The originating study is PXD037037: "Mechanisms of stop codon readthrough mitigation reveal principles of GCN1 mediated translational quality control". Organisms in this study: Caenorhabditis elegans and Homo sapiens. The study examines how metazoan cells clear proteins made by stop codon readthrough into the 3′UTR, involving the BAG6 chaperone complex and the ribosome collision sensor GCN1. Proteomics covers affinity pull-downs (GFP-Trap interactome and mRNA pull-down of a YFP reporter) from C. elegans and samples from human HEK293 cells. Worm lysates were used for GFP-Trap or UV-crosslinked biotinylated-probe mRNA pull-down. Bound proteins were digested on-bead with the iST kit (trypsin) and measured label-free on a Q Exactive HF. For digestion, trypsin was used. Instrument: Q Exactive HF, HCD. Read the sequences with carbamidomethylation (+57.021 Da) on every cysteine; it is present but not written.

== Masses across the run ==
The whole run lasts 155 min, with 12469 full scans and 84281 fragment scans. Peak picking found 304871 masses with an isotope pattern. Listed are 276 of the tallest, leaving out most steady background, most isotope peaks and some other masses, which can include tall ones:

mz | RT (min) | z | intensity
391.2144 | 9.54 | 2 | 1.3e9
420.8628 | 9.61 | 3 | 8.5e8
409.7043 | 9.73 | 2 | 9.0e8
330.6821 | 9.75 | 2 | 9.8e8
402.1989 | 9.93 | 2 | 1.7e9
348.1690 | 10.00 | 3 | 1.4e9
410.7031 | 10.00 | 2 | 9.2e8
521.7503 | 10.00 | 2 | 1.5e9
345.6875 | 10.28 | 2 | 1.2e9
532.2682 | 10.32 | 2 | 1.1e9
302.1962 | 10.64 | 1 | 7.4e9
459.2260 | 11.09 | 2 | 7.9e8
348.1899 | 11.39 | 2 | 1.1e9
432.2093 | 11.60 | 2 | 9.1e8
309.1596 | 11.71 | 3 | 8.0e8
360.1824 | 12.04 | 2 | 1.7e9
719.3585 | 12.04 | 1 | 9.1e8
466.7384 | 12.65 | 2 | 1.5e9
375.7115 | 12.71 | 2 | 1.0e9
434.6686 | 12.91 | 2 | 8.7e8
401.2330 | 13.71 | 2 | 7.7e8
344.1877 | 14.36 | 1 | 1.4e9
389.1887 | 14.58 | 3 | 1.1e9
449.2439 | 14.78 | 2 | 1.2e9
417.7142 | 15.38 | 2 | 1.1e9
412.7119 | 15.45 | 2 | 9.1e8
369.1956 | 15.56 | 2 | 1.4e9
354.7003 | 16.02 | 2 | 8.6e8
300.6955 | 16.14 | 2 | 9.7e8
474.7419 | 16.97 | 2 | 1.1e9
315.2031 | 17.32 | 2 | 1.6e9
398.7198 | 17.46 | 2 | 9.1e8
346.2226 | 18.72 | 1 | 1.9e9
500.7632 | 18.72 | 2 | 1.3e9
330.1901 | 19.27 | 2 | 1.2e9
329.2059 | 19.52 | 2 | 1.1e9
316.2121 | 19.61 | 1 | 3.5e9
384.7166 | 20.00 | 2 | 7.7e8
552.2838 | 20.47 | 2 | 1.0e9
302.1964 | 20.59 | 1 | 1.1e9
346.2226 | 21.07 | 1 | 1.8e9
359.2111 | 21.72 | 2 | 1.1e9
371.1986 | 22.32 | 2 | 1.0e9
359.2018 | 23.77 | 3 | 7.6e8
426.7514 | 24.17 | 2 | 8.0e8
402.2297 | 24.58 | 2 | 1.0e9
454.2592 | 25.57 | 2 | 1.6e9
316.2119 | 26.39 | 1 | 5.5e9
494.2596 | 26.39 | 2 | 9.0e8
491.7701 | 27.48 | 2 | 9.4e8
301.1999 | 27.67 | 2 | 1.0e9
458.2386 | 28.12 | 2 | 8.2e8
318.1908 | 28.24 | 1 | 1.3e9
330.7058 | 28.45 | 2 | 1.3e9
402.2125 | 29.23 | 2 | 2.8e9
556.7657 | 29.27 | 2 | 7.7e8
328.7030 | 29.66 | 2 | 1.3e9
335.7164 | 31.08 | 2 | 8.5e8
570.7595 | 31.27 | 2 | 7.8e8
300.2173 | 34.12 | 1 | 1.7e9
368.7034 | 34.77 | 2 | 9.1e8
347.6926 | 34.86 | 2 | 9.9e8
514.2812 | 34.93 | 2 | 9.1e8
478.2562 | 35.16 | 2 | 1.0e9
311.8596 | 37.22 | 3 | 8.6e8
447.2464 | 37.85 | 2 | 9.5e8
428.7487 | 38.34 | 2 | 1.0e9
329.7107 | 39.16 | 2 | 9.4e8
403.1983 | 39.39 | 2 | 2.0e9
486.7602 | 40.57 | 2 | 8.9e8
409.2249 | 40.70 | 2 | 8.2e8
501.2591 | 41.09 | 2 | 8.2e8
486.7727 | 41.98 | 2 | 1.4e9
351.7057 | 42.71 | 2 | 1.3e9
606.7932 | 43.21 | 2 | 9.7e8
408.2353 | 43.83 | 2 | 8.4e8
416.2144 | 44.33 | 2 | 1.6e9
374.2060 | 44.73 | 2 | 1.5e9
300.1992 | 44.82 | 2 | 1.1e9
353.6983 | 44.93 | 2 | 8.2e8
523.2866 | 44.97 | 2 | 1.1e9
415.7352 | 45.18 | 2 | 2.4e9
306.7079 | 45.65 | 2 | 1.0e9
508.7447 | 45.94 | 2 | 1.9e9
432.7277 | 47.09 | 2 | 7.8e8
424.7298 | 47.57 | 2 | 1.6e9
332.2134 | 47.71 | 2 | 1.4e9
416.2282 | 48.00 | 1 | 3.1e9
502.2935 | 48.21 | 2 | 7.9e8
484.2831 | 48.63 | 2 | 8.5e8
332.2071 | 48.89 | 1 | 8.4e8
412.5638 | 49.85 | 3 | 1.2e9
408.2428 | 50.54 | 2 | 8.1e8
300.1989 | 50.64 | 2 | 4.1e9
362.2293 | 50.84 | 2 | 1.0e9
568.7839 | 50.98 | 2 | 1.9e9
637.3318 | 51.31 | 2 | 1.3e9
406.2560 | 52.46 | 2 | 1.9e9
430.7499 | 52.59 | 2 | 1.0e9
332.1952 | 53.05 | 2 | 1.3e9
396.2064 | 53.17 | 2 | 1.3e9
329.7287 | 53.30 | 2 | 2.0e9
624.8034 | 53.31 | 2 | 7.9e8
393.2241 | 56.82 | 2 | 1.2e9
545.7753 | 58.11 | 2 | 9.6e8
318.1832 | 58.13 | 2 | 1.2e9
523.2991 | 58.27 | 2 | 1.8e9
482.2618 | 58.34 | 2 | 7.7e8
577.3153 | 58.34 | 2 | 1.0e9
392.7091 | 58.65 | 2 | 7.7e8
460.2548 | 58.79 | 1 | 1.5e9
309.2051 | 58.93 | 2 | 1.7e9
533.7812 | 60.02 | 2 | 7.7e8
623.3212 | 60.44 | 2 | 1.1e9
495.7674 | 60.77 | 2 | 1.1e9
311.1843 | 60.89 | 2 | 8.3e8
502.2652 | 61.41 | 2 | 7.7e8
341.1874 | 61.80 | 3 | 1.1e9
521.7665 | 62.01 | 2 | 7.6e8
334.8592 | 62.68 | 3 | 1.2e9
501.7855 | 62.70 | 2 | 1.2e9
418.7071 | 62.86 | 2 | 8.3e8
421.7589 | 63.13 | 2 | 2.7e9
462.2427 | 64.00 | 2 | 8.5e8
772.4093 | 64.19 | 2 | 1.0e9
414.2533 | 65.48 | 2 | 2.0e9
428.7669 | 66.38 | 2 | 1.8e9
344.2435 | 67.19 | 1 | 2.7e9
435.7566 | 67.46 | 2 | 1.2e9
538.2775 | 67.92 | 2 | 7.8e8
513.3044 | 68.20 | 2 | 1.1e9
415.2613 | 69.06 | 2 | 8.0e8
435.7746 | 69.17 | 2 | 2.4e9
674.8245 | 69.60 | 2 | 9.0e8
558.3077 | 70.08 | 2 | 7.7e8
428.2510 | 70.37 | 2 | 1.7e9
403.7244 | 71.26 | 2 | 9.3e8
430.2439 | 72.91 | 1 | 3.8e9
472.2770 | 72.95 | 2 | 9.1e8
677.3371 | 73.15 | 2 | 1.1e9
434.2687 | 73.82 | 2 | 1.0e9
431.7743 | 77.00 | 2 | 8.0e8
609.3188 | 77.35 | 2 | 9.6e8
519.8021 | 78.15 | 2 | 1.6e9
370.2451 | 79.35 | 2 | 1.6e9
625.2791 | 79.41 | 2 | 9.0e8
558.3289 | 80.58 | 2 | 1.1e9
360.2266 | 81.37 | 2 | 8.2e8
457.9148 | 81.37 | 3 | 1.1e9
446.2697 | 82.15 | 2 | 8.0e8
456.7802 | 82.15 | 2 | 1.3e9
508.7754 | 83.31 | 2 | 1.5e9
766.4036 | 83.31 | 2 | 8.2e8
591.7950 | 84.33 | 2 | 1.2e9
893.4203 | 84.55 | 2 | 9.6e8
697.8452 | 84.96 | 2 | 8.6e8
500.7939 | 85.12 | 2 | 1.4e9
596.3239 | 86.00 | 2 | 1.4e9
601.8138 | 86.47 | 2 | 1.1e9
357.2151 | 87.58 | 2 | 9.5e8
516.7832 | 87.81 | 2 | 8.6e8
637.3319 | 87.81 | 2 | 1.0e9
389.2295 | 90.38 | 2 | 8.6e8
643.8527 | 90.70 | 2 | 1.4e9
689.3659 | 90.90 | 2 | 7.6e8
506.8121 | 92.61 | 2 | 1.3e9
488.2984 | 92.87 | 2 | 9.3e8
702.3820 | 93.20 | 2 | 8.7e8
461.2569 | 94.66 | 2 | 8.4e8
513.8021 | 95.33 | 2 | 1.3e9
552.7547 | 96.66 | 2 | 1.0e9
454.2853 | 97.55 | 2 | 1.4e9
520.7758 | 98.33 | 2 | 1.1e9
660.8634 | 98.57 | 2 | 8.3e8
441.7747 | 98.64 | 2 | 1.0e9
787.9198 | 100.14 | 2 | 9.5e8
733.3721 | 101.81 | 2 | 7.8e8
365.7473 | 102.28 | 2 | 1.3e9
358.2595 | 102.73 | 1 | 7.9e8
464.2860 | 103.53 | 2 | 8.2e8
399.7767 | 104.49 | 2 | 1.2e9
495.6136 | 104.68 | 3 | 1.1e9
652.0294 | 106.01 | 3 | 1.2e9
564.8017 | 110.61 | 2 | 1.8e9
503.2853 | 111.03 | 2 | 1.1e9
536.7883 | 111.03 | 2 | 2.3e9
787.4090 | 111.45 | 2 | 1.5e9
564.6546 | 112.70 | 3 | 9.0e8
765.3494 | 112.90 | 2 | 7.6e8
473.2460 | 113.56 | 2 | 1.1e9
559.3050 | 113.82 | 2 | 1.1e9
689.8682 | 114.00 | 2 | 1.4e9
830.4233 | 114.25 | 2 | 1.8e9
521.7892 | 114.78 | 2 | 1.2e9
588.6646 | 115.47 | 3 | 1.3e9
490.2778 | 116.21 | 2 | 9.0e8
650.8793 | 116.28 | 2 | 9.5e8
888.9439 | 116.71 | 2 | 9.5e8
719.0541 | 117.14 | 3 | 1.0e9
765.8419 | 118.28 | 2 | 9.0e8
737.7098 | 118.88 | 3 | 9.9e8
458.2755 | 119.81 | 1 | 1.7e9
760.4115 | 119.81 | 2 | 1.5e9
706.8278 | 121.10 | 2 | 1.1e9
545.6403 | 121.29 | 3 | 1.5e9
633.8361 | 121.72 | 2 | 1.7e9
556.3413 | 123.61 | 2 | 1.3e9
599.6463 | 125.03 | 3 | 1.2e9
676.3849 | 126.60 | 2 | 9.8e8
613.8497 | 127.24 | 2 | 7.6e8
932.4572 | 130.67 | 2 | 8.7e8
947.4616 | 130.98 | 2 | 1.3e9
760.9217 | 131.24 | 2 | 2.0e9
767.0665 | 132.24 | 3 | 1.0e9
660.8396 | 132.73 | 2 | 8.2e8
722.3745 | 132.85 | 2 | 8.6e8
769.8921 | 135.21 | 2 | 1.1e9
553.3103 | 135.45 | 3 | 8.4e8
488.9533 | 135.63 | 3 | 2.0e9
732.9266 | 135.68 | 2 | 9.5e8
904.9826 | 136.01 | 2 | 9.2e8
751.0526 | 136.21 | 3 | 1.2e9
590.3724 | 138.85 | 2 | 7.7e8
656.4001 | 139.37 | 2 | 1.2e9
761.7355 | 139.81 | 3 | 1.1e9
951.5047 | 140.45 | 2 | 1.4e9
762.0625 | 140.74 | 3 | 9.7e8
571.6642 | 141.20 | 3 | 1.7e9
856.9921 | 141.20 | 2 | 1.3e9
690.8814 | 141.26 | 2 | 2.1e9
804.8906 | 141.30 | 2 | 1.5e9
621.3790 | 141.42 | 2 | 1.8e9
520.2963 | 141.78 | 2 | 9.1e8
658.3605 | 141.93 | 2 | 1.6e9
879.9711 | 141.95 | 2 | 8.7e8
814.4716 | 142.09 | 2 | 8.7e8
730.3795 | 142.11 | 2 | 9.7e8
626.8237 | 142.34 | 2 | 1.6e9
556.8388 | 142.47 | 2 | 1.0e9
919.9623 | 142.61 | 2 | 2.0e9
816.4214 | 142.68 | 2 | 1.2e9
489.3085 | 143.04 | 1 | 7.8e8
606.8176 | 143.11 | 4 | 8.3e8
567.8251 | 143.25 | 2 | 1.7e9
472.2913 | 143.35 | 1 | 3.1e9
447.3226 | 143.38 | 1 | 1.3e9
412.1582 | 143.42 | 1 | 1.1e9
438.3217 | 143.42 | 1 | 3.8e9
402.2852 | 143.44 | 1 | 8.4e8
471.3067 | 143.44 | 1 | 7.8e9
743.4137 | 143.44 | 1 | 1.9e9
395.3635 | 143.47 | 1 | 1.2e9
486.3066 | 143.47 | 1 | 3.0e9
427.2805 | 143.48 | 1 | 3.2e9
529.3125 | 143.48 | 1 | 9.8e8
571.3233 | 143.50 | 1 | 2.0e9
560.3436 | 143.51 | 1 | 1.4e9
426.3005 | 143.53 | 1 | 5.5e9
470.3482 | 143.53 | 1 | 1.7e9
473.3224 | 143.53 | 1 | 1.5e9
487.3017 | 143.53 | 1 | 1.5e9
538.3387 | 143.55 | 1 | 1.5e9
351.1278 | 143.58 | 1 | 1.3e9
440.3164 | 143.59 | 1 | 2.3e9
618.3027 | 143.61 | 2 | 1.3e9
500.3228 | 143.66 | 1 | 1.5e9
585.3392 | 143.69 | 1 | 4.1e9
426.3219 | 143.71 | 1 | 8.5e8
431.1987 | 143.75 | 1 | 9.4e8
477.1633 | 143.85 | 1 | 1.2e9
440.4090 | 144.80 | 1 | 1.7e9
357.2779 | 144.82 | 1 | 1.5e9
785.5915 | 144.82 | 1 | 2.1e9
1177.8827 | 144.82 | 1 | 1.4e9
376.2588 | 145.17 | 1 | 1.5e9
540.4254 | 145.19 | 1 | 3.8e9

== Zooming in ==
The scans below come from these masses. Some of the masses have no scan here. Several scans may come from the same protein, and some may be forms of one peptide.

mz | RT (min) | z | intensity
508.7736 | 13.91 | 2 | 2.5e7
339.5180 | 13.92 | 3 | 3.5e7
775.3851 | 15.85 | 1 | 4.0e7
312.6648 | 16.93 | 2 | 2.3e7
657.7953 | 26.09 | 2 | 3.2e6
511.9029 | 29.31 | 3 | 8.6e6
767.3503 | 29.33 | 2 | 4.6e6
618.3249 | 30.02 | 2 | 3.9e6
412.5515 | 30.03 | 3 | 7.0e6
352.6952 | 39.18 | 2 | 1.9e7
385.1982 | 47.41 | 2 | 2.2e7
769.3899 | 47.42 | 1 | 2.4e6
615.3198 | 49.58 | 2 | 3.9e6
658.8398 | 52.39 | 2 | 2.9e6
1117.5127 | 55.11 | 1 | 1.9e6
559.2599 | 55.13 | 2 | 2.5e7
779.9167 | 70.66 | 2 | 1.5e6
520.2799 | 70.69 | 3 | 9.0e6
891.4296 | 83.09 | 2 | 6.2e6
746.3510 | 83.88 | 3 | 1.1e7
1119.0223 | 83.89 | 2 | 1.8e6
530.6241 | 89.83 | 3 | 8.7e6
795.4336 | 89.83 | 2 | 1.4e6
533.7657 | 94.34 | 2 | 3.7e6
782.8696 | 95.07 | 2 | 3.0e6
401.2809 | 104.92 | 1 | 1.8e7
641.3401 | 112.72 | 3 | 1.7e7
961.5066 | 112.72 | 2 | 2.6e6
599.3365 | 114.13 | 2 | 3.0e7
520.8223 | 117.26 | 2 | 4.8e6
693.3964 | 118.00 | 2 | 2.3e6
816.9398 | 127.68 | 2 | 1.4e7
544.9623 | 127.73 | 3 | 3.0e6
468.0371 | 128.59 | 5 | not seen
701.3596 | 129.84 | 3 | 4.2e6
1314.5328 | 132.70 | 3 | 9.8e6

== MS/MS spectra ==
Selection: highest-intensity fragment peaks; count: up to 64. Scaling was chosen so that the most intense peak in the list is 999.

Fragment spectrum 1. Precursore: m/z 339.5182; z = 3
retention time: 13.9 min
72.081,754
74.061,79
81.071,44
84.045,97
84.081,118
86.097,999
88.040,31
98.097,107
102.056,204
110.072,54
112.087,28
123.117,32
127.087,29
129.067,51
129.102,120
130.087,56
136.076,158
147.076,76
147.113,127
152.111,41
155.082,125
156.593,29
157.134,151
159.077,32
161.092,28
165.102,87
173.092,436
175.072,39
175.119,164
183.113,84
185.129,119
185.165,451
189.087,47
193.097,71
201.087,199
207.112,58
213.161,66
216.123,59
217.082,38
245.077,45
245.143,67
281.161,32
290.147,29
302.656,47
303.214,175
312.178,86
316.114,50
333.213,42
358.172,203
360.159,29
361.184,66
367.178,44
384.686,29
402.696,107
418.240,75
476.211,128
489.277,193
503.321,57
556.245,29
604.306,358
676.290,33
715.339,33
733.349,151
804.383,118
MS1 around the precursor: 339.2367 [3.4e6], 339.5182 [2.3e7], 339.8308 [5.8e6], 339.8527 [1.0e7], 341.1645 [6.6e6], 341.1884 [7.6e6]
Assignments: {"imm L/I": 86.097, "imm V": 72.081, "a2": 185.165, "internal AE-CO": 173.092, "y5": 604.306, "imm E": 102.056, "y6-H2O++": 358.172, "internal AE": 201.087, "y4": 489.277, "y2": 303.214, "internal IA-CO": 157.134, "y6": 733.349, "y1": 147.113, "y1-H2O": 129.102, "internal IA": 185.129, "imm K-NH3": 84.081, "y7": 804.383, "y7++": 402.696, "imm E-H2O": 84.045, "y1++": 74.061, "y3": 418.240, "y4++": 245.143, "b2": 213.161, "y1-NH3": 130.087, "internal AED": 316.114, "y5++": 302.656, "internal ED": 245.077, "y6++": 367.178, "y2++": 152.111, "internal ED-CO": 217.082, "y6-H2O": 715.339, "imm D": 88.040, "imm R-NH3": 112.087}
Matches:
- VIAEDADRK (very high, 99%)
Protein: Tropomyosin isoforms c/e (lev-11, Q27249)

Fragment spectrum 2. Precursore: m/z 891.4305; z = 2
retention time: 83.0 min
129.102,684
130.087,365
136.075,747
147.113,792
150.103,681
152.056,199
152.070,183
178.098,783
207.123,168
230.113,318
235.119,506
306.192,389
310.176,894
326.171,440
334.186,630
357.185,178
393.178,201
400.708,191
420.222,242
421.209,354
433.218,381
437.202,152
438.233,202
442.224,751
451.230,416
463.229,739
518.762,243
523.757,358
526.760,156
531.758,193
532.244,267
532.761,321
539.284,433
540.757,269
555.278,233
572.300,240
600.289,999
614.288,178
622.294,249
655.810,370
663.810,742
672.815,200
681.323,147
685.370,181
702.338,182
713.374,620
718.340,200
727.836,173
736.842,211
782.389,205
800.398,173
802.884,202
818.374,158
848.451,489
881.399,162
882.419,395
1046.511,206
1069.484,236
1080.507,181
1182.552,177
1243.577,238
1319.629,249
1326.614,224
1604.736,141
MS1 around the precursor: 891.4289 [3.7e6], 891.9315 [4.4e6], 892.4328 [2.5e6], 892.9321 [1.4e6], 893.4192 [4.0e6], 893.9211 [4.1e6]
Assignments: nothing assigned
Matches: none found

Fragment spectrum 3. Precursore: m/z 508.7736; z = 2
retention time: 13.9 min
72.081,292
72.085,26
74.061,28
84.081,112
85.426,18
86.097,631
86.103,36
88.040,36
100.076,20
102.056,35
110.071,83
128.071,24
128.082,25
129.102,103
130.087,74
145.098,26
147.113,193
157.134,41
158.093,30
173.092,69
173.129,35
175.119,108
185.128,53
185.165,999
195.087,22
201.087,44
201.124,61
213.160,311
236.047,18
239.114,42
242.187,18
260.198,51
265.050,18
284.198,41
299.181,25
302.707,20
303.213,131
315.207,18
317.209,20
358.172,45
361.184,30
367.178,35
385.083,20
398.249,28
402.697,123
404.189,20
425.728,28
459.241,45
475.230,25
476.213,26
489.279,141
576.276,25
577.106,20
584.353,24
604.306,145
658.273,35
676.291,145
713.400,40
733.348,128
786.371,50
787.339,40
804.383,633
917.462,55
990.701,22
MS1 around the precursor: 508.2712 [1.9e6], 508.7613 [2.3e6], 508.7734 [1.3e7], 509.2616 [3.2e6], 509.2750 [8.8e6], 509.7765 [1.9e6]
Same neutral mass as scan 1, at another charge and at about the same time. The peaks in common include scan 1's y1, y2, y4, y5, y6, y6++, y7 and y7++.
Assignments: {"a2": 185.165, "y7": 804.383, "imm L/I": 86.097, "b2": 213.160, "imm V": 72.081, "y1": 147.113, "y5": 604.306, "y4": 489.279, "y2": 303.213, "y6": 733.348, "y7++": 402.697, "imm K-NH3": 84.081, "y1-H2O": 129.102, "y1-NH3": 130.087, "internal AE-CO": 173.092, "y8": 917.462, "internal IA": 185.128, "y7-H2O": 786.371, "y6-H2O++": 358.172, "y8++": 459.241, "internal AE": 201.087, "b3": 284.198, "internal IA-CO": 157.134, "imm D": 88.040, "y6++": 367.178, "imm E": 102.056}
Matches:
- VIAEDADRK (very high, 99%)
Protein: Tropomyosin isoforms c/e (lev-11, Q27249)

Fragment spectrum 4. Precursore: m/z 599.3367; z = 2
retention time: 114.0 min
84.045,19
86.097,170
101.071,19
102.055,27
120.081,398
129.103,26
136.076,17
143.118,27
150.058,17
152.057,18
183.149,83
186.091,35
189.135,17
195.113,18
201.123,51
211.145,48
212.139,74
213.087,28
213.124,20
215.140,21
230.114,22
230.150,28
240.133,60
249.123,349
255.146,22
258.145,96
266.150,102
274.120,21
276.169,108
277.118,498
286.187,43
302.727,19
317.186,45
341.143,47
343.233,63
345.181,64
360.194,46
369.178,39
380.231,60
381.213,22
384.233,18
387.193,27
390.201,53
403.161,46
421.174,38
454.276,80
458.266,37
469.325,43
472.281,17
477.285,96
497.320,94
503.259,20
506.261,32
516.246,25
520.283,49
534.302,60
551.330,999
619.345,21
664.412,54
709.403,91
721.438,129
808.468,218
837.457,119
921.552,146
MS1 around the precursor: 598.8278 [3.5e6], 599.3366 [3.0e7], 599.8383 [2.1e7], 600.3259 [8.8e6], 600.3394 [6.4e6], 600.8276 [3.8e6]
Assignments: nothing assigned
Matches: no reliable match

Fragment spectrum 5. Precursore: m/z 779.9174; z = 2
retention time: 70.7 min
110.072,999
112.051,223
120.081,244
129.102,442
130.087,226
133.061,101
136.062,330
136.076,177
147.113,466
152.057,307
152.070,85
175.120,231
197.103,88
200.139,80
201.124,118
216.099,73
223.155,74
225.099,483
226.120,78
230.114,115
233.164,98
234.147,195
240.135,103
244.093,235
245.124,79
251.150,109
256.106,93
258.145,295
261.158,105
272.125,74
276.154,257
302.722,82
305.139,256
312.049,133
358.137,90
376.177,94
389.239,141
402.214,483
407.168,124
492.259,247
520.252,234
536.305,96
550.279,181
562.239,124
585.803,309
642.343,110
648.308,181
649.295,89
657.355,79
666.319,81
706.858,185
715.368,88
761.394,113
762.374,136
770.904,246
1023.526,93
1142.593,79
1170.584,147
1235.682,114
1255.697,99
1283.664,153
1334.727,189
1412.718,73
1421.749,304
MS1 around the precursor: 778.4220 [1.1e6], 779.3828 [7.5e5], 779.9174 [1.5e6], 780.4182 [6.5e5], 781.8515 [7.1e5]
Assignments: {"imm H": 110.072, "b2": 225.099, "y1": 147.113, "y1-H2O": 129.102, "b10++": 585.803, "y12": 1421.749, "y2-H2O": 258.145, "y2": 276.154, "b5-H2O": 492.259, "precursor-H2O++": 770.904, "imm F": 120.081, "y1-NH3": 130.087, "y11": 1334.727, "b12++": 706.858, "b11": 1283.664, "b10": 1170.584, "y3": 389.239, "y10": 1235.682, "y6-NH3": 761.394, "b11++": 642.343, "internal IF": 261.158, "internal IF-CO": 233.164, "y4": 536.305, "b9": 1023.526, "a2": 197.103, "a10": 1142.593, "b12": 1412.718}
Matches:
- HSVSVDREIFIEK (very high, 99%)
Protein: Probable glutamine--tRNA ligase (qars-1, O62431)

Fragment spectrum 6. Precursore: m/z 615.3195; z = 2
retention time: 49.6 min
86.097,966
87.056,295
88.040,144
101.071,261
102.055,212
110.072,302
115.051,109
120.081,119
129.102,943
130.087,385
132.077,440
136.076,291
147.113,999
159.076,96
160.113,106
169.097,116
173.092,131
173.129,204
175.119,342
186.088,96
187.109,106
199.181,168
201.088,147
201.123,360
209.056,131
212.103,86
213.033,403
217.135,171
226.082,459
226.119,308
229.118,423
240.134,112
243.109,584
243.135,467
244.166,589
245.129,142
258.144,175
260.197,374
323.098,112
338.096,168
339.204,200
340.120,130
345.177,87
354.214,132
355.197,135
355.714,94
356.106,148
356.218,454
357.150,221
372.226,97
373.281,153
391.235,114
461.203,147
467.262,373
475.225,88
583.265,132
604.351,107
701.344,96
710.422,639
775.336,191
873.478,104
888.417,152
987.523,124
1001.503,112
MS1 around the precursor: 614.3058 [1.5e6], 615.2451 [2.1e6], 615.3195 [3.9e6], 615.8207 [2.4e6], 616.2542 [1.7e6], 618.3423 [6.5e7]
Assignments: {"y1": 147.113, "imm L/I": 86.097, "y1-H2O": 129.102, "y6": 710.422, "y2": 244.166, "b2": 243.109, "b2-NH3": 226.082, "y1-NH3": 130.087, "internal PQLQ": 467.262, "a1": 87.056, "imm Y": 136.076, "imm Q": 101.071, "b3": 357.150, "internal PQL": 339.204, "y3-NH3": 355.197, "y3-H2O": 354.214, "b3-NH3": 340.120, "y8": 987.523, "y7": 873.478, "y3": 372.226, "y6++": 355.714}
Matches:
- NQNYPQLQPK (very high, 99%)
Protein: Poly(A) RNA polymerase gld-2 (gld-2, O17087)

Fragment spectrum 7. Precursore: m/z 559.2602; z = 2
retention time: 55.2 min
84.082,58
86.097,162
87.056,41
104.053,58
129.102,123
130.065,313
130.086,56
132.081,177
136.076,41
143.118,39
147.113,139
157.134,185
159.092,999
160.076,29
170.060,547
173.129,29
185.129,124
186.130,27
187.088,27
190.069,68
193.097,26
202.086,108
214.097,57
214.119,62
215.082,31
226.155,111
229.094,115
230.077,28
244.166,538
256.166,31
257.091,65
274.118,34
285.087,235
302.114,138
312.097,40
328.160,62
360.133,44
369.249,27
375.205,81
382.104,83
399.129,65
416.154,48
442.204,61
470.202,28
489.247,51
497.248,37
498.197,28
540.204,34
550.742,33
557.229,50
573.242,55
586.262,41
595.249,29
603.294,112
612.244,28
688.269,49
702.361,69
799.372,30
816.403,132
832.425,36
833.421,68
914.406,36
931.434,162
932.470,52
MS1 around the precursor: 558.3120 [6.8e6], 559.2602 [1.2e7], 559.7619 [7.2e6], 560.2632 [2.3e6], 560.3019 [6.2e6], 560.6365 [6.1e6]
Assignments: {"imm W": 159.092, "y2": 244.166, "y8": 931.434, "y1": 147.113, "b2": 302.114, "y7": 816.403, "y1-H2O": 129.102, "internal NN": 229.094, "y5": 603.294, "y2-H2O": 226.155, "y3": 375.205, "y6": 702.361, "b3-NH3": 399.129, "internal NVN": 328.160, "internal NV": 214.119, "internal NVNN": 442.204, "imm M": 104.053, "imm K-NH3": 84.082, "y1-NH3": 130.086, "y4": 489.247, "b3": 416.154, "internal NNM": 360.133, "y5-NH3": 586.262, "imm N": 87.056, "y8-NH3": 914.406, "a2": 274.118, "precursor-NH3++": 550.742, "y7-NH3": 799.372, "internal DN": 230.077, "b4-NH3": 498.197, "b5-NH3": 612.244}
Matches:
- WDNVNNMPK (very high, 99%)
Protein: LiPid Depleted (lpd-9, Q22641)

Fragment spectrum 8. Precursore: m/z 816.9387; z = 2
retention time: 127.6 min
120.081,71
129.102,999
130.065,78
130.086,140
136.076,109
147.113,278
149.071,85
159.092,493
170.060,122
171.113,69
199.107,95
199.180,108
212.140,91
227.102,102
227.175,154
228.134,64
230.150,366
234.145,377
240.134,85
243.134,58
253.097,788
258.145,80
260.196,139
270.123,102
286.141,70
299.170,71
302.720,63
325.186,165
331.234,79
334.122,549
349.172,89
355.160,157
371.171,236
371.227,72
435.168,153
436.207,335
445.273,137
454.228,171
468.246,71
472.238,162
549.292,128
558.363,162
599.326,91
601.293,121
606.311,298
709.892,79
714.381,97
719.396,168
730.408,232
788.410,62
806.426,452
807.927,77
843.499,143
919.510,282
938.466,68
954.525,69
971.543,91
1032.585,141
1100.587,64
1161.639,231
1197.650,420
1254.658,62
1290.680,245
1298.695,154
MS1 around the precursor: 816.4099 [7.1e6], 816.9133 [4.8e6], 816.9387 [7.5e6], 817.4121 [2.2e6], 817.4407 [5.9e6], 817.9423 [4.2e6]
Assignments: {"y1-H2O": 129.102, "y8": 806.426, "y2": 234.145, "y4": 436.207, "y6": 606.311, "y9": 919.510, "y1": 147.113, "y12": 1290.680, "y11": 1161.639, "b4-H2O": 454.228, "y7": 719.396, "b3-H2O": 325.186, "b4": 472.238, "y10": 1032.585, "y1-NH3": 130.086, "y5": 549.292, "y3": 349.172, "internal SLG-H2O": 240.134, "internal SLG": 258.145, "y13++": 709.892, "precursor-H2O++": 807.927, "internal LSLG": 371.227, "y8-H2O": 788.410}
Matches:
- [+42.0106]-ATKEELLSLGLSDSK (very high, 99%)
Protein: Probable glutamine--tRNA ligase (qars-1, O62431)

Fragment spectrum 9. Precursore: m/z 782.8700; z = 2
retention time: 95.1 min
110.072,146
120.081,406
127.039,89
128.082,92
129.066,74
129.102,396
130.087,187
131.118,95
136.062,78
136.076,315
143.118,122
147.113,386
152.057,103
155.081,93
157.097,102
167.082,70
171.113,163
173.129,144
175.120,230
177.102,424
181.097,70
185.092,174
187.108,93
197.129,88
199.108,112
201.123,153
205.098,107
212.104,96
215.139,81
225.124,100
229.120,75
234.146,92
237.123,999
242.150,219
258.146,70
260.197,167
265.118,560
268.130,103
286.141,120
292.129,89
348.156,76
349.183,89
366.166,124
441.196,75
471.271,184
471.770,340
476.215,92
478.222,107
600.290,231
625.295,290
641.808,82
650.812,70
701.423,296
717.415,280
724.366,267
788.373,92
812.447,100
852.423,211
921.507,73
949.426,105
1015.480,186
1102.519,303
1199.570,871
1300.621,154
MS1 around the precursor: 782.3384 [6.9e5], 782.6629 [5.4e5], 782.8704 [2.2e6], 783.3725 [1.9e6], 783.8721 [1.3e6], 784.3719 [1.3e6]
Assignments: {"a2": 237.123, "y10": 1199.570, "b2": 265.118, "imm F": 120.081, "imm Y": 136.076, "y9": 1102.519, "y5": 625.295, "y6": 724.366, "y10++": 600.290, "y1": 175.120, "y7": 852.423, "y8": 1015.480, "internal PS": 185.092, "internal TP-CO": 171.113, "y11": 1300.621, "b3": 366.166, "internal TPS": 286.141, "internal TP": 199.108, "y4": 478.222, "internal TPS-H2O": 268.130, "internal PS-CO": 157.097, "internal PSYQ": 476.215, "y3": 349.183, "internal YQ": 292.129, "y11-H2O++": 641.808, "b3-H2O": 348.156, "internal TP-H2O": 181.097, "y11++": 650.812, "internal PS-H2O": 167.082}
Matches:
- TYTPSYQVFESSR (very high, 99%)
Protein: Aquaporin-9 (aqp-8, Q7Z138)

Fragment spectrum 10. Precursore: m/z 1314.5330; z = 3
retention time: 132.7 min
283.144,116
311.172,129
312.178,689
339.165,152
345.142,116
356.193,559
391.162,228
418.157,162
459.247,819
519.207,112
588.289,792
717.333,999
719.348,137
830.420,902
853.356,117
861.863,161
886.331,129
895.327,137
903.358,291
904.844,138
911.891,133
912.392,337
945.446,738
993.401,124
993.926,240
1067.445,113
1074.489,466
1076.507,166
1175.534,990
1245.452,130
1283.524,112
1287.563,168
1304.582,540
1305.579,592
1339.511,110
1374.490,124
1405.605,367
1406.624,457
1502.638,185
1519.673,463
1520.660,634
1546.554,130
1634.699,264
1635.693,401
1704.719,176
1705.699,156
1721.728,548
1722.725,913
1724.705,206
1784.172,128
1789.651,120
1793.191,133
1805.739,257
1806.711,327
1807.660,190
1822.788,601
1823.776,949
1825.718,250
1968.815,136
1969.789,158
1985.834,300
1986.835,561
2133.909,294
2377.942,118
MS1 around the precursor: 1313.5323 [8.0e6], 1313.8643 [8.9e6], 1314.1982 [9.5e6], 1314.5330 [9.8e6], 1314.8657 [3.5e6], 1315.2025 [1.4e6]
Assignments: nothing assigned
Matches: unknown

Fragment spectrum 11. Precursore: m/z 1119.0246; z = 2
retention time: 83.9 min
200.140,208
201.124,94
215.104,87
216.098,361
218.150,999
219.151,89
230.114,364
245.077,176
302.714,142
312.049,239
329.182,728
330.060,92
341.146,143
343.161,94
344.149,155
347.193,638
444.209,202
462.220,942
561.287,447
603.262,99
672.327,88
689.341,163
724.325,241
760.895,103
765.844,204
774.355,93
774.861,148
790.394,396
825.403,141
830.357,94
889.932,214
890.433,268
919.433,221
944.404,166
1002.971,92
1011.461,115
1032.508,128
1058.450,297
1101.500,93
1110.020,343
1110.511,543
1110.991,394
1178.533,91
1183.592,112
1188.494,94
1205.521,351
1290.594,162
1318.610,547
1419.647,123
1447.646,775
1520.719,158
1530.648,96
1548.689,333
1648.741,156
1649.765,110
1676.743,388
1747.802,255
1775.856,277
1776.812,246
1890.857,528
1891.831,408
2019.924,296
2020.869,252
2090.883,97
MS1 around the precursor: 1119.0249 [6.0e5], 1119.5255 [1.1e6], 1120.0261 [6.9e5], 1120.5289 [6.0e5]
Assignments: {"y2": 218.150, "y4": 462.220, "b12": 1447.646, "y3-H2O": 329.182, "y3": 347.193, "b11": 1318.610, "precursor-NH3++": 1110.511, "b16": 1890.857, "y5": 561.287, "y7": 790.394, "b14": 1676.743, "internal TQ": 230.114, "b2": 216.098, "b10": 1205.521, "precursor-H2O++": 1110.020, "b13": 1548.689, "b9": 1058.450, "y15++ 13C": 890.433, "b12++": 724.325, "y8": 919.433, "y15++": 889.932, "y2-H2O": 200.140, "b13-H2O++": 765.844, "y4-H2O": 444.209, "internal DE": 245.077, "b8": 944.404, "y6": 689.341, "b13++": 774.861, "y14++": 825.403, "y9": 1032.508, "a12": 1419.647, "y17++": 1011.461, "y13++": 760.895, "b10++": 603.262, "b10-NH3": 1188.494, "b14-NH3++": 830.357, "internal QVD": 343.161, "y2-NH3": 201.124, "y17-NH3++": 1002.971, "y2 13C": 219.151, "y6-NH3": 672.327, "internal VD": 215.104}
Matches:
- SQQDEERANFLETQVDEAK (very high, 99%)
Protein: Tropomyosin isoforms c/e (lev-11, Q27249)

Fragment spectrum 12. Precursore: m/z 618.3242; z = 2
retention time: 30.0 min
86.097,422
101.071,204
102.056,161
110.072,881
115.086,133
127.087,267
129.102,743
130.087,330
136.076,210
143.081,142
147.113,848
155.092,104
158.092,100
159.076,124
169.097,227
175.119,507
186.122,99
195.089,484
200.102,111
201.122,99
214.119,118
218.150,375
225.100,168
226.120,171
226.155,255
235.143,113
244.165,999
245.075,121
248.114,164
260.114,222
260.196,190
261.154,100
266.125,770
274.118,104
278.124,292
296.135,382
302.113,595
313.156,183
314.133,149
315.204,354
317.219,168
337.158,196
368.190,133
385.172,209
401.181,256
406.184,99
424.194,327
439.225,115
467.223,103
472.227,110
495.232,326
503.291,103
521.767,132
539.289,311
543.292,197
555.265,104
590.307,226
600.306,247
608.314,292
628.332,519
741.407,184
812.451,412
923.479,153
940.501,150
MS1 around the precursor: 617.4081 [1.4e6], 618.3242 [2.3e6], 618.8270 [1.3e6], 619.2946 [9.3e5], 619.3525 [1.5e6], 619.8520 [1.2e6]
Assignments: {"y2": 244.165, "imm H": 110.072, "y1": 147.113, "internal HQ": 266.125, "y1-H2O": 129.102, "y6": 628.332, "imm L/I": 86.097, "y8": 812.451, "b3": 296.135, "y3": 315.204, "y1-NH3": 130.087, "b4": 424.194, "b5": 495.232, "y10++": 539.289, "b6": 608.314, "b3-H2O": 278.124, "y2-H2O": 226.155, "internal AP": 169.097, "b6-H2O": 590.307, "internal PTDA": 385.172, "imm Q": 101.071, "y7": 741.407, "internal SH": 225.100, "y9-NH3": 923.479, "y9": 940.501, "internal PTD": 314.133, "b2": 159.076, "internal QA": 200.102, "b4-H2O": 406.184}
Matches:
- ASHQALPTDAPK (very high, 99%)
Protein: UDP-galactose transporter (nstp-5, O02345)

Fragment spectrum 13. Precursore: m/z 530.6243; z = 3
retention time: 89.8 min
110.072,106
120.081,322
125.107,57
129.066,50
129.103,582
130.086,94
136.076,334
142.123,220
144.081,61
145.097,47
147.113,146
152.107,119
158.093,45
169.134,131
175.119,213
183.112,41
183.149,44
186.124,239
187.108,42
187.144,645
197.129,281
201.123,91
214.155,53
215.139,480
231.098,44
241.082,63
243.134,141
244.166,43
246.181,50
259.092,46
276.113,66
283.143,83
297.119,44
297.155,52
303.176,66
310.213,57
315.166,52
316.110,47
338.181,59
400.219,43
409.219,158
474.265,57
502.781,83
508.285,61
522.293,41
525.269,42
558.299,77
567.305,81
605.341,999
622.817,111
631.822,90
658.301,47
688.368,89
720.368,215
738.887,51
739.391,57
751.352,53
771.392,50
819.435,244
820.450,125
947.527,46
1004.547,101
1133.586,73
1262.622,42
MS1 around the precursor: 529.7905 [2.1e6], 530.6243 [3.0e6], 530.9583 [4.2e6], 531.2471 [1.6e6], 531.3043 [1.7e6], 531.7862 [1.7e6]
Assignments: {"y5": 605.341, "a2": 187.144, "b2": 215.139, "imm Y": 136.076, "b2-H2O": 197.129, "y7": 819.435, "internal GK": 186.124, "y6": 720.368, "y1": 175.119, "y3": 409.219, "internal LE": 243.134, "y11-H2O++": 622.817, "y9": 1004.547, "y11++": 631.822, "y12++": 688.368, "y9++": 502.781, "y10++": 567.305, "y10-H2O++": 558.299, "y10": 1133.586, "y5++": 303.176, "internal EE-H2O": 241.082, "y4": 508.285, "y2": 338.181, "y8++": 474.265, "y13++ 13C": 739.391, "b3-H2O": 310.213, "internal EGK-H2O": 297.155, "internal EGK": 315.166, "y13++": 738.887, "y8": 947.527, "internal EE": 259.092, "y1-NH3": 158.093, "internal EE-CO": 231.098, "internal GKVD": 400.219, "y11": 1262.622}
Matches:
- LTLEEGKVDPVAYR (very high, 99%)
Protein: Probable glutamine--tRNA ligase (qars-1, O62431)

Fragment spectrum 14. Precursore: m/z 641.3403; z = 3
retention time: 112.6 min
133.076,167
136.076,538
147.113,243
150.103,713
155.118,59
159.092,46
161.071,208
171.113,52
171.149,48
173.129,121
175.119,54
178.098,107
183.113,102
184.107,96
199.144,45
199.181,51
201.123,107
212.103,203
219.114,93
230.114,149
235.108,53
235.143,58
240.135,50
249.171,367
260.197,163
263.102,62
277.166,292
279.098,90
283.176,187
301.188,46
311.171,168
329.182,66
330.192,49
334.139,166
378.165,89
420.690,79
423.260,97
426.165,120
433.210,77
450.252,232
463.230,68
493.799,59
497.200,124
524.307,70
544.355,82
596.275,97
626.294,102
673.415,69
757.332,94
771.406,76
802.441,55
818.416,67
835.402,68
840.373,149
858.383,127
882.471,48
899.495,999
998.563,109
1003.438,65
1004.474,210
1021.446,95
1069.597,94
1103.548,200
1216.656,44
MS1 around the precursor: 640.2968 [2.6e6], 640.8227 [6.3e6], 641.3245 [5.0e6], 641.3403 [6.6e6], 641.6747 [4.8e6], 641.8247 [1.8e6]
Assignments: {"y7": 899.495, "imm Y": 136.076, "y1": 147.113, "y7++": 450.252, "b3-H2O": 212.103, "b4-H2O": 311.171, "internal DFA": 334.139, "y2": 260.197, "b3": 230.114, "internal YDFA": 497.200, "internal YDF": 426.165, "y8": 998.563, "y9": 1069.597, "internal VYD": 378.165, "y4": 544.355, "internal DFAV": 433.210, "b8-H2O": 835.402, "b4": 329.182, "y6": 802.441, "y7-NH3": 882.471, "a4": 301.188}
Matches:
- AGTVVYDFAVPEEQRLK (very high, 99%)
Protein: LiPid Depleted (lpd-9, Q22641)

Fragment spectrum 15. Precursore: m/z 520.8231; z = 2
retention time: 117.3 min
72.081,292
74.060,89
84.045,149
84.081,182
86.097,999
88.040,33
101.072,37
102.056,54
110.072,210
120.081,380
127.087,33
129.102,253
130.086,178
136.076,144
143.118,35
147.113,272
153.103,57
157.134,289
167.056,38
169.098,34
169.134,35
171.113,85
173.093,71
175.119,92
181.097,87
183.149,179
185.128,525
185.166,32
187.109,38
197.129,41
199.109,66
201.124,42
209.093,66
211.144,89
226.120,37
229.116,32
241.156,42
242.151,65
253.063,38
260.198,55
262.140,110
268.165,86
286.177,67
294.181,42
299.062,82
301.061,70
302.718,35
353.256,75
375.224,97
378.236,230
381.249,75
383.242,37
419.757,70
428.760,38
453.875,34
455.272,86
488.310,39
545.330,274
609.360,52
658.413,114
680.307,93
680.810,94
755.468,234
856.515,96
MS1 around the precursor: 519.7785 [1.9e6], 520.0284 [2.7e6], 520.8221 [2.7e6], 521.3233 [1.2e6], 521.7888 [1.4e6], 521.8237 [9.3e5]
Assignments: {"imm L/I": 86.097, "b2": 185.128, "a2": 157.134, "y5": 545.330, "y1": 147.113, "y1-H2O": 129.102, "y7": 755.468, "y7++": 378.236, "imm K-NH3": 84.081, "internal PI-CO": 183.149, "y1-NH3": 130.086, "y6": 658.413, "y2": 262.140, "y3": 375.224, "y8": 856.515, "imm T": 74.060, "internal PI": 211.144, "internal TP-H2O": 181.097, "b3-H2O": 268.165, "y9-H2O++": 455.272, "internal IG": 171.113, "internal PIGI": 381.249, "internal AT": 173.093, "y8-H2O++": 419.757, "b3": 286.177, "internal TP": 199.109, "internal PIGILD": 609.360, "internal LD-CO": 201.124, "y4": 488.310, "y8++": 428.760, "internal IG-CO": 143.118, "imm D": 88.040, "internal LD": 229.116}
Matches:
- LATPIGILDK (very high, 99%)
Protein: Gem-associated protein 7 (C24H11.5, A7LPI7)

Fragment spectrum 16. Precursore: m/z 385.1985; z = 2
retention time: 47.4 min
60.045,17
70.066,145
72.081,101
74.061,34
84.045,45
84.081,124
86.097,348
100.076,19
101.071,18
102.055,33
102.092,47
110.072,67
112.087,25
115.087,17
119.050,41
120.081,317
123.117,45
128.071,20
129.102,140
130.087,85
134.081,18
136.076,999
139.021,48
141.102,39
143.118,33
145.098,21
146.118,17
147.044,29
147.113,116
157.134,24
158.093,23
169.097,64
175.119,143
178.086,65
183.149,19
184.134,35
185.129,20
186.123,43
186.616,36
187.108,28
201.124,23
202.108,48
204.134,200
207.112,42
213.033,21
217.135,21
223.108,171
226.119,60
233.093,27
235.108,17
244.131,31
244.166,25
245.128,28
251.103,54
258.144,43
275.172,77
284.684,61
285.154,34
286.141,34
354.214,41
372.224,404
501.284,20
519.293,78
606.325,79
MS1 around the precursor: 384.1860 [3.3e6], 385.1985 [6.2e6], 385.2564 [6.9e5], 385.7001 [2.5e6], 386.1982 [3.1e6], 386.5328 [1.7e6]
Assignments: {"imm Y": 136.076, "y4": 372.224, "imm F": 120.081, "y2": 204.134, "a2": 223.108, "imm P": 70.066, "y1-H2O": 129.102, "imm K-NH3": 84.081, "y1": 147.113, "y1-NH3": 130.087, "y6": 606.325, "y5": 519.293, "y3": 275.172, "internal PA": 169.097, "internal PAG": 226.119, "b2": 251.103, "y2-H2O": 186.123, "y3-NH3": 258.144, "internal SF-CO": 207.112, "y4-H2O": 354.214, "internal PA-CO": 141.102, "y4++": 186.616, "y2-NH3": 187.108, "internal FP": 245.128, "b2-H2O": 233.093, "internal FP-CO": 217.135, "internal SF": 235.108, "imm S": 60.045}
Matches:
- YSFPAGK (very high, 99%)
Protein: Probable glutamine--tRNA ligase (qars-1, O62431)

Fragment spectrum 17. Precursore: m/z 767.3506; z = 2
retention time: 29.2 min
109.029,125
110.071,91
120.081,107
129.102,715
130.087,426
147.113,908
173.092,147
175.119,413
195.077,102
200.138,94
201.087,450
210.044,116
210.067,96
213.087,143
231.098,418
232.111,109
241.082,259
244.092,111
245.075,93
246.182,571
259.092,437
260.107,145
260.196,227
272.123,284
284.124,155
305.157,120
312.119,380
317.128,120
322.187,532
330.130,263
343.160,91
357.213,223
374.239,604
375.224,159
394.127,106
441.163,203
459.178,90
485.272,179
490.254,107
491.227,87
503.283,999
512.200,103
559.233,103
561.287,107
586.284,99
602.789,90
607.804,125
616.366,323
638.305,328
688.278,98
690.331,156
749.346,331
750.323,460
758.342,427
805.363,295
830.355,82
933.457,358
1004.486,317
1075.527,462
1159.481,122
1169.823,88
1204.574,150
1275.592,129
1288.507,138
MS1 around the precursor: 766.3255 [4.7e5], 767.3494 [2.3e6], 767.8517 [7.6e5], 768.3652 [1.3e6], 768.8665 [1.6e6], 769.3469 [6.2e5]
Assignments: {"y1": 147.113, "y1-H2O": 129.102, "y2": 246.182, "y10": 1075.527, "internal EA": 201.087, "b2": 259.092, "precursor-H2O++": 758.342, "y1-NH3": 130.087, "a2": 231.098, "b3-H2O": 312.119, "y8": 933.457, "y12++": 638.305, "y9": 1004.486, "y7": 805.363, "internal AEA": 272.123, "b3": 330.130, "b2-H2O": 241.082, "y3-H2O": 357.213, "b4-H2O": 441.163, "y3": 375.224, "y6": 690.331, "y11": 1204.574, "internal EA-CO": 173.092, "b12": 1288.507, "y12": 1275.592, "b11": 1159.481, "y4": 490.254, "y5": 561.287, "b5-H2O": 512.200, "internal AK": 200.138, "internal DE": 245.075, "internal AEAA": 343.160, "b4": 459.178, "y11++": 602.789}
Matches:
- EEAEAAKDEADEVK (very high, 99%)
Protein: Tropomyosin isoforms c/e (lev-11, Q27249)

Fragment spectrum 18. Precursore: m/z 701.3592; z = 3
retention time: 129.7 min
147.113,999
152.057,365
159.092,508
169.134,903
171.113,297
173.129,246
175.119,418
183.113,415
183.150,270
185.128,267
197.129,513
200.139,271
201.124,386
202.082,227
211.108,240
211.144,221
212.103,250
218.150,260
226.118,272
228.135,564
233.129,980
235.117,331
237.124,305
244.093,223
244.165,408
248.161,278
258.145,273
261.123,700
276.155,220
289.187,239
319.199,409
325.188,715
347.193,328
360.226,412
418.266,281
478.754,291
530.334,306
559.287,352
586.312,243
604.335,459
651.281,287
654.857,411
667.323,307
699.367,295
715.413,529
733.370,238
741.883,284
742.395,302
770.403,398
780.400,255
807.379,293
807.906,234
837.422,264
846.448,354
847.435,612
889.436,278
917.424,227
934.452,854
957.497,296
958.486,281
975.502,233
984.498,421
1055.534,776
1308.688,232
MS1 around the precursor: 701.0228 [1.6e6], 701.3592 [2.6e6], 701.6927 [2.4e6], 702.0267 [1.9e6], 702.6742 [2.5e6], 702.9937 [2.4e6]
Assignments: {"y1": 147.113, "y9": 934.452, "b10": 1055.534, "y6": 604.335, "b9": 984.498, "y3": 319.199, "y4-NH3++": 201.124, "b6": 667.323, "b2": 171.113, "internal PHFIGF": 699.367, "y4": 418.266, "y2": 248.161, "a3": 258.145, "b8": 837.422, "b7": 780.400, "y7": 733.370, "y9-NH3": 917.424}
Matches:
- VADPHFIGFAISNEADVATK (very high, 99%)
Protein: Probable UDP-N-acetylglucosamine pyrophosphorylase (C36A4.4, Q18493)

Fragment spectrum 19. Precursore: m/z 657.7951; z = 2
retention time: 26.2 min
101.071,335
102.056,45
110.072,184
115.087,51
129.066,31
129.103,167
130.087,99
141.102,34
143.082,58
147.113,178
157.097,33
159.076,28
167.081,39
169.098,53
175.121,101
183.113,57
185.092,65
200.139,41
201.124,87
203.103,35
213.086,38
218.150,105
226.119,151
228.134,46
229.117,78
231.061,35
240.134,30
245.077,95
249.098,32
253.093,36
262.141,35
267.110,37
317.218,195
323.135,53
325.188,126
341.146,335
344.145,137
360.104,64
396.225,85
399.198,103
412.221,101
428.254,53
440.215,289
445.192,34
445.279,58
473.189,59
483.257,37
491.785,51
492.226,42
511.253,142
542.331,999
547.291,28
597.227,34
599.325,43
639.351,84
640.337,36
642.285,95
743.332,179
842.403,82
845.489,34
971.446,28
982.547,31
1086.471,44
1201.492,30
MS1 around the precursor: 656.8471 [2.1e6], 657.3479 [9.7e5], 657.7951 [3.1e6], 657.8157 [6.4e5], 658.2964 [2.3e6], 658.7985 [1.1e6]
Assignments: {"imm H": 110.072, "y7": 743.332, "y1": 147.113, "y1-H2O": 129.103, "b3": 344.145, "y3": 399.198, "y1-NH3": 130.087, "y6": 642.285, "a2": 201.124, "y8": 842.403, "b2": 229.117, "internal DDE": 360.104, "b4": 473.189, "imm E": 102.056, "y10": 1086.471, "y2": 262.141, "a4": 445.192, "y11": 1201.492, "y9": 971.446}
Matches:
- LDDEVTGADHDK (very high, 99%)
Protein: Poly(A) RNA polymerase gld-2 (gld-2, O17087)

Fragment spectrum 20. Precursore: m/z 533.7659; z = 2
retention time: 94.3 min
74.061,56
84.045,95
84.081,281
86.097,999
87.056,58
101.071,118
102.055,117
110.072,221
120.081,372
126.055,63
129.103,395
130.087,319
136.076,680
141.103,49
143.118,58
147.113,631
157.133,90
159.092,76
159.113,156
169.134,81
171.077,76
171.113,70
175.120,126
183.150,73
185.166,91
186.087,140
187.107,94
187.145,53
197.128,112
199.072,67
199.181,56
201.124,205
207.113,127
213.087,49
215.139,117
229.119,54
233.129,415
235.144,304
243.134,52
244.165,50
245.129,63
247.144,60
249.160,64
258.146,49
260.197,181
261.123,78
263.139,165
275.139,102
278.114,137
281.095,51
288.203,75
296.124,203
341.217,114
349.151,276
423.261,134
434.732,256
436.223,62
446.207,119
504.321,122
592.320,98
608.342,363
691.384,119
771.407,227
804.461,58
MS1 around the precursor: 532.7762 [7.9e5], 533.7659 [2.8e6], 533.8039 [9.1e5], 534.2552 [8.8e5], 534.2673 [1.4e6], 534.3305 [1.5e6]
Assignments: {"imm L/I": 86.097, "imm Y": 136.076, "y1": 147.113, "internal PY-CO": 233.129, "y1-H2O": 129.103, "y5": 608.342, "y1-NH3": 130.087, "imm K-NH3": 84.081, "internal YGQ": 349.151, "y7++": 434.732, "y6": 771.407, "b3": 296.124, "y2": 260.197, "internal GQ": 186.087, "b3-H2O": 278.114, "y3": 423.261, "internal PYGQ": 446.207, "imm Q": 101.071, "a1": 84.045, "internal PY": 261.123, "a2": 171.077, "b2": 199.072}
Matches:
- [-17.0265]-QSPYGQYLK (very high, 99%)
Protein: LiPid Depleted (lpd-9, Q22641)

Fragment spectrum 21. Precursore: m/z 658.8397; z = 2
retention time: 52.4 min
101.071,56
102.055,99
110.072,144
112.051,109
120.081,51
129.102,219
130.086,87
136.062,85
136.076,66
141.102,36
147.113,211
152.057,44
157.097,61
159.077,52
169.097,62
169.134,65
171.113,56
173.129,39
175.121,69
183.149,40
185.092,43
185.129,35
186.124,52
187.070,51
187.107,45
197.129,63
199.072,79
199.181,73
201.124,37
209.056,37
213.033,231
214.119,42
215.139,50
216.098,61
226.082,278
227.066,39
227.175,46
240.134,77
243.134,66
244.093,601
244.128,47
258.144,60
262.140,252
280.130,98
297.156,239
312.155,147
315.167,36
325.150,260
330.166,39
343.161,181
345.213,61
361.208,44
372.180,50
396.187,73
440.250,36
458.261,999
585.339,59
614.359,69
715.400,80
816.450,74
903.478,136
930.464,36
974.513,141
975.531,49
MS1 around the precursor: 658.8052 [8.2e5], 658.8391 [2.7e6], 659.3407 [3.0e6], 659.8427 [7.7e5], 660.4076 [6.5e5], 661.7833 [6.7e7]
Assignments: {"y4": 458.261, "b2": 244.093, "b2-H2O": 226.082, "b3-H2O": 325.150, "y2": 262.140, "y1-H2O": 129.102, "y1": 147.113, "b3": 343.161, "internal PVD": 312.155, "y10": 974.513, "y9": 903.478, "a1": 102.055, "y1-NH3": 130.086, "y7": 715.400, "internal VAS-H2O": 240.134, "y8": 816.450, "b4-H2O": 396.187, "internal VP-CO": 169.134, "internal VP": 197.129, "internal GV": 157.097, "a2": 216.098, "internal VAS": 258.144, "internal VA": 171.113, "internal NV-CO": 186.124, "internal AS": 159.077, "y2-H2O": 244.128, "y3": 361.208, "internal NV": 214.119, "b2-NH3": 227.066, "y4-H2O": 440.250, "a3": 315.167}
Matches:
- ENVASTTGVPVDK (very high, 99%)
Protein: Poly(A) RNA polymerase gld-2 (gld-2, O17087)

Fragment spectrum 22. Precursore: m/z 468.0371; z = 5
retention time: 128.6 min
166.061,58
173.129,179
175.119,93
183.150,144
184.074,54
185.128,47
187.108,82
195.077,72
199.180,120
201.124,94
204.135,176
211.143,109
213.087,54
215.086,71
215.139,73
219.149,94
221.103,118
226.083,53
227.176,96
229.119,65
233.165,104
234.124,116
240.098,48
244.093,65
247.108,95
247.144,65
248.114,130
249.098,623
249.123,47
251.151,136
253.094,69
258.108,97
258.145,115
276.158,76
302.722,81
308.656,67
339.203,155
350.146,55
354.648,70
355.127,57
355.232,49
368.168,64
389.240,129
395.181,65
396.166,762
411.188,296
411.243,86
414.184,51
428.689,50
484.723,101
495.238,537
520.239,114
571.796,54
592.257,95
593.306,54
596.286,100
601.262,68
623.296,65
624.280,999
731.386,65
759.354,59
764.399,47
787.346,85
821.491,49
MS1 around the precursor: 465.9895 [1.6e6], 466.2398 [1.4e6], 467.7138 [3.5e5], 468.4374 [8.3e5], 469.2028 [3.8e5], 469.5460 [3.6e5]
Assignments: {"b7++": 411.188, "b2": 251.151, "y3": 389.240, "y2-H2O": 258.145, "b9++": 520.239, "b8++": 484.723, "y2": 276.158}
Matches:
- LHGFNHDFALPDHMTTLLEK (moderate, 70%)
Protein: UBA domain-containing protein (CELE_F49C12.9, P90879), if the peptide is right

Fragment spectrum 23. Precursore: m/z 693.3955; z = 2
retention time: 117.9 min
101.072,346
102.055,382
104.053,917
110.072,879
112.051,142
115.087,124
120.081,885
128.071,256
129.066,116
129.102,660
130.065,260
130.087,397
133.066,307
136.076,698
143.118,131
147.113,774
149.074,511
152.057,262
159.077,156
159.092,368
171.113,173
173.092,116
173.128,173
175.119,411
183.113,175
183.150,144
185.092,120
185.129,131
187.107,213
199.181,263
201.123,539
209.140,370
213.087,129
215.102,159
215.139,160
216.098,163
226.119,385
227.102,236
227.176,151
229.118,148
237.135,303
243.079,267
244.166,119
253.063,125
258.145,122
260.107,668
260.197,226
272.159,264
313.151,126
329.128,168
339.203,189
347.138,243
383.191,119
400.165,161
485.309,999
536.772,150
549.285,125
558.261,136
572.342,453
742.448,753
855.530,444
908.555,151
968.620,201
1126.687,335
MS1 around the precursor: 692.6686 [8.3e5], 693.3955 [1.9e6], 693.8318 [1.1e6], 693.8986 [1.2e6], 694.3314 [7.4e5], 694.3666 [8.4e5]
Assignments: {"y4": 485.309, "imm M": 104.053, "y1": 147.113, "y7": 742.448, "b2": 260.107, "y1-H2O": 129.102, "y5": 572.342, "y8": 855.530, "y1-NH3": 130.087, "imm Q": 101.072, "y11": 1126.687, "b2-NH3": 243.079, "internal SAL": 272.159, "b3": 347.138, "y2": 260.197, "y9": 968.620, "internal PQL": 339.203, "b3-H2O": 329.128, "b4-H2O": 400.165, "internal SPQ": 313.151, "internal GIS": 258.145}
Matches:
- MQSALIGISPQLK (very high, 99%)
Protein: Poly(A) RNA polymerase gld-2 (gld-2, O17087)

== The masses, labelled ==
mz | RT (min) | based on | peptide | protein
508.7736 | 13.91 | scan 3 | VIAEDADRK | lev-11
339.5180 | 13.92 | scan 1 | VIAEDADRK | lev-11
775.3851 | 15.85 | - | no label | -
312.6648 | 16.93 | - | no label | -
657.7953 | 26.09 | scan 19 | LDDEVTGADHDK | gld-2
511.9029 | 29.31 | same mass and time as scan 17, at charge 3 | EEAEAAKDEADEVK | lev-11
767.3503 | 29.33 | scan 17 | EEAEAAKDEADEVK | lev-11
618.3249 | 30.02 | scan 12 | ASHQALPTDAPK | nstp-5
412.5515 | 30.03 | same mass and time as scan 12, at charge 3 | ASHQALPTDAPK | nstp-5
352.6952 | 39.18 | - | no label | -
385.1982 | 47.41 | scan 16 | YSFPAGK | qars-1
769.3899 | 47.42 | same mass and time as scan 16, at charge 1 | YSFPAGK | qars-1
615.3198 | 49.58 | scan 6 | NQNYPQLQPK | gld-2
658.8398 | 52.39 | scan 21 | ENVASTTGVPVDK | gld-2
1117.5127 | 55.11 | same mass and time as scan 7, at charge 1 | WDNVNNMPK | lpd-9
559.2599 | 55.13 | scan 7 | WDNVNNMPK | lpd-9
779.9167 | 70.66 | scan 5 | HSVSVDREIFIEK | qars-1
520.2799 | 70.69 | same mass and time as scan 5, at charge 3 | HSVSVDREIFIEK | qars-1
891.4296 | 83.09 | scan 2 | no label | -
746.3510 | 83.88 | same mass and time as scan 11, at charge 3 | SQQDEERANFLETQVDEAK | lev-11
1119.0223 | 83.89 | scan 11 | SQQDEERANFLETQVDEAK | lev-11
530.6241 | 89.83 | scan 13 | LTLEEGKVDPVAYR | qars-1
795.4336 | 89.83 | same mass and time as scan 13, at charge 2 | LTLEEGKVDPVAYR | qars-1
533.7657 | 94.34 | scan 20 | [-17.0265]-QSPYGQYLK | lpd-9
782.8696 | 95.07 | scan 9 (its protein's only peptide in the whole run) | TYTPSYQVFESSR | aqp-8 (rests on one peptide)
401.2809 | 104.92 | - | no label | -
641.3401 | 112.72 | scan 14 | AGTVVYDFAVPEEQRLK | lpd-9
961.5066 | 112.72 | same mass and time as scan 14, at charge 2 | AGTVVYDFAVPEEQRLK | lpd-9
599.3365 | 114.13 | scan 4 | no label | -
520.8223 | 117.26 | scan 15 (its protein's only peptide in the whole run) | LATPIGILDK | C24H11.5 (rests on one peptide)
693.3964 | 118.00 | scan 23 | MQSALIGISPQLK | gld-2
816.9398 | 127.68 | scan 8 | [+42.0106]-ATKEELLSLGLSDSK | qars-1
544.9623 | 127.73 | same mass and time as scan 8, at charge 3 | [+42.0106]-ATKEELLSLGLSDSK | qars-1
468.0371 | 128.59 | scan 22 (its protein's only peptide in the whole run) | LHGFNHDFALPDHMTTLLEK (uncertain) | UBA domain-containing protein (P90879), if the peptide is right (rests on one peptide)
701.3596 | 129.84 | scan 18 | VADPHFIGFAISNEADVATK | C36A4.4
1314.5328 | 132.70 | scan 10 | no label | -

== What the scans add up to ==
- Scans 1, 3, 11 and 17: 3 peptides of Tropomyosin isoforms c/e (lev-11, Q27249). These scans cover residues 27-40 and 106-133 of its 256 residues.
- Scans 5, 8, 13 and 16: 4 peptides of Probable glutamine--tRNA ligase (qars-1, O62431). These scans cover residues 2-16, 139-145, 412-425 and 612-624 of its 786 residues.
- Scans 6, 19, 21 and 23: 4 peptides of Poly(A) RNA polymerase gld-2 (gld-2, O17087). These scans cover residues 116-125, 328-340, 445-456 and 1059-1071 of its 1113 residues.
- Scans 7, 14 and 20: 3 peptides of LiPid Depleted (lpd-9, Q22641). These scans cover residues 42-50, 77-85 and 99-115 of its 131 residues.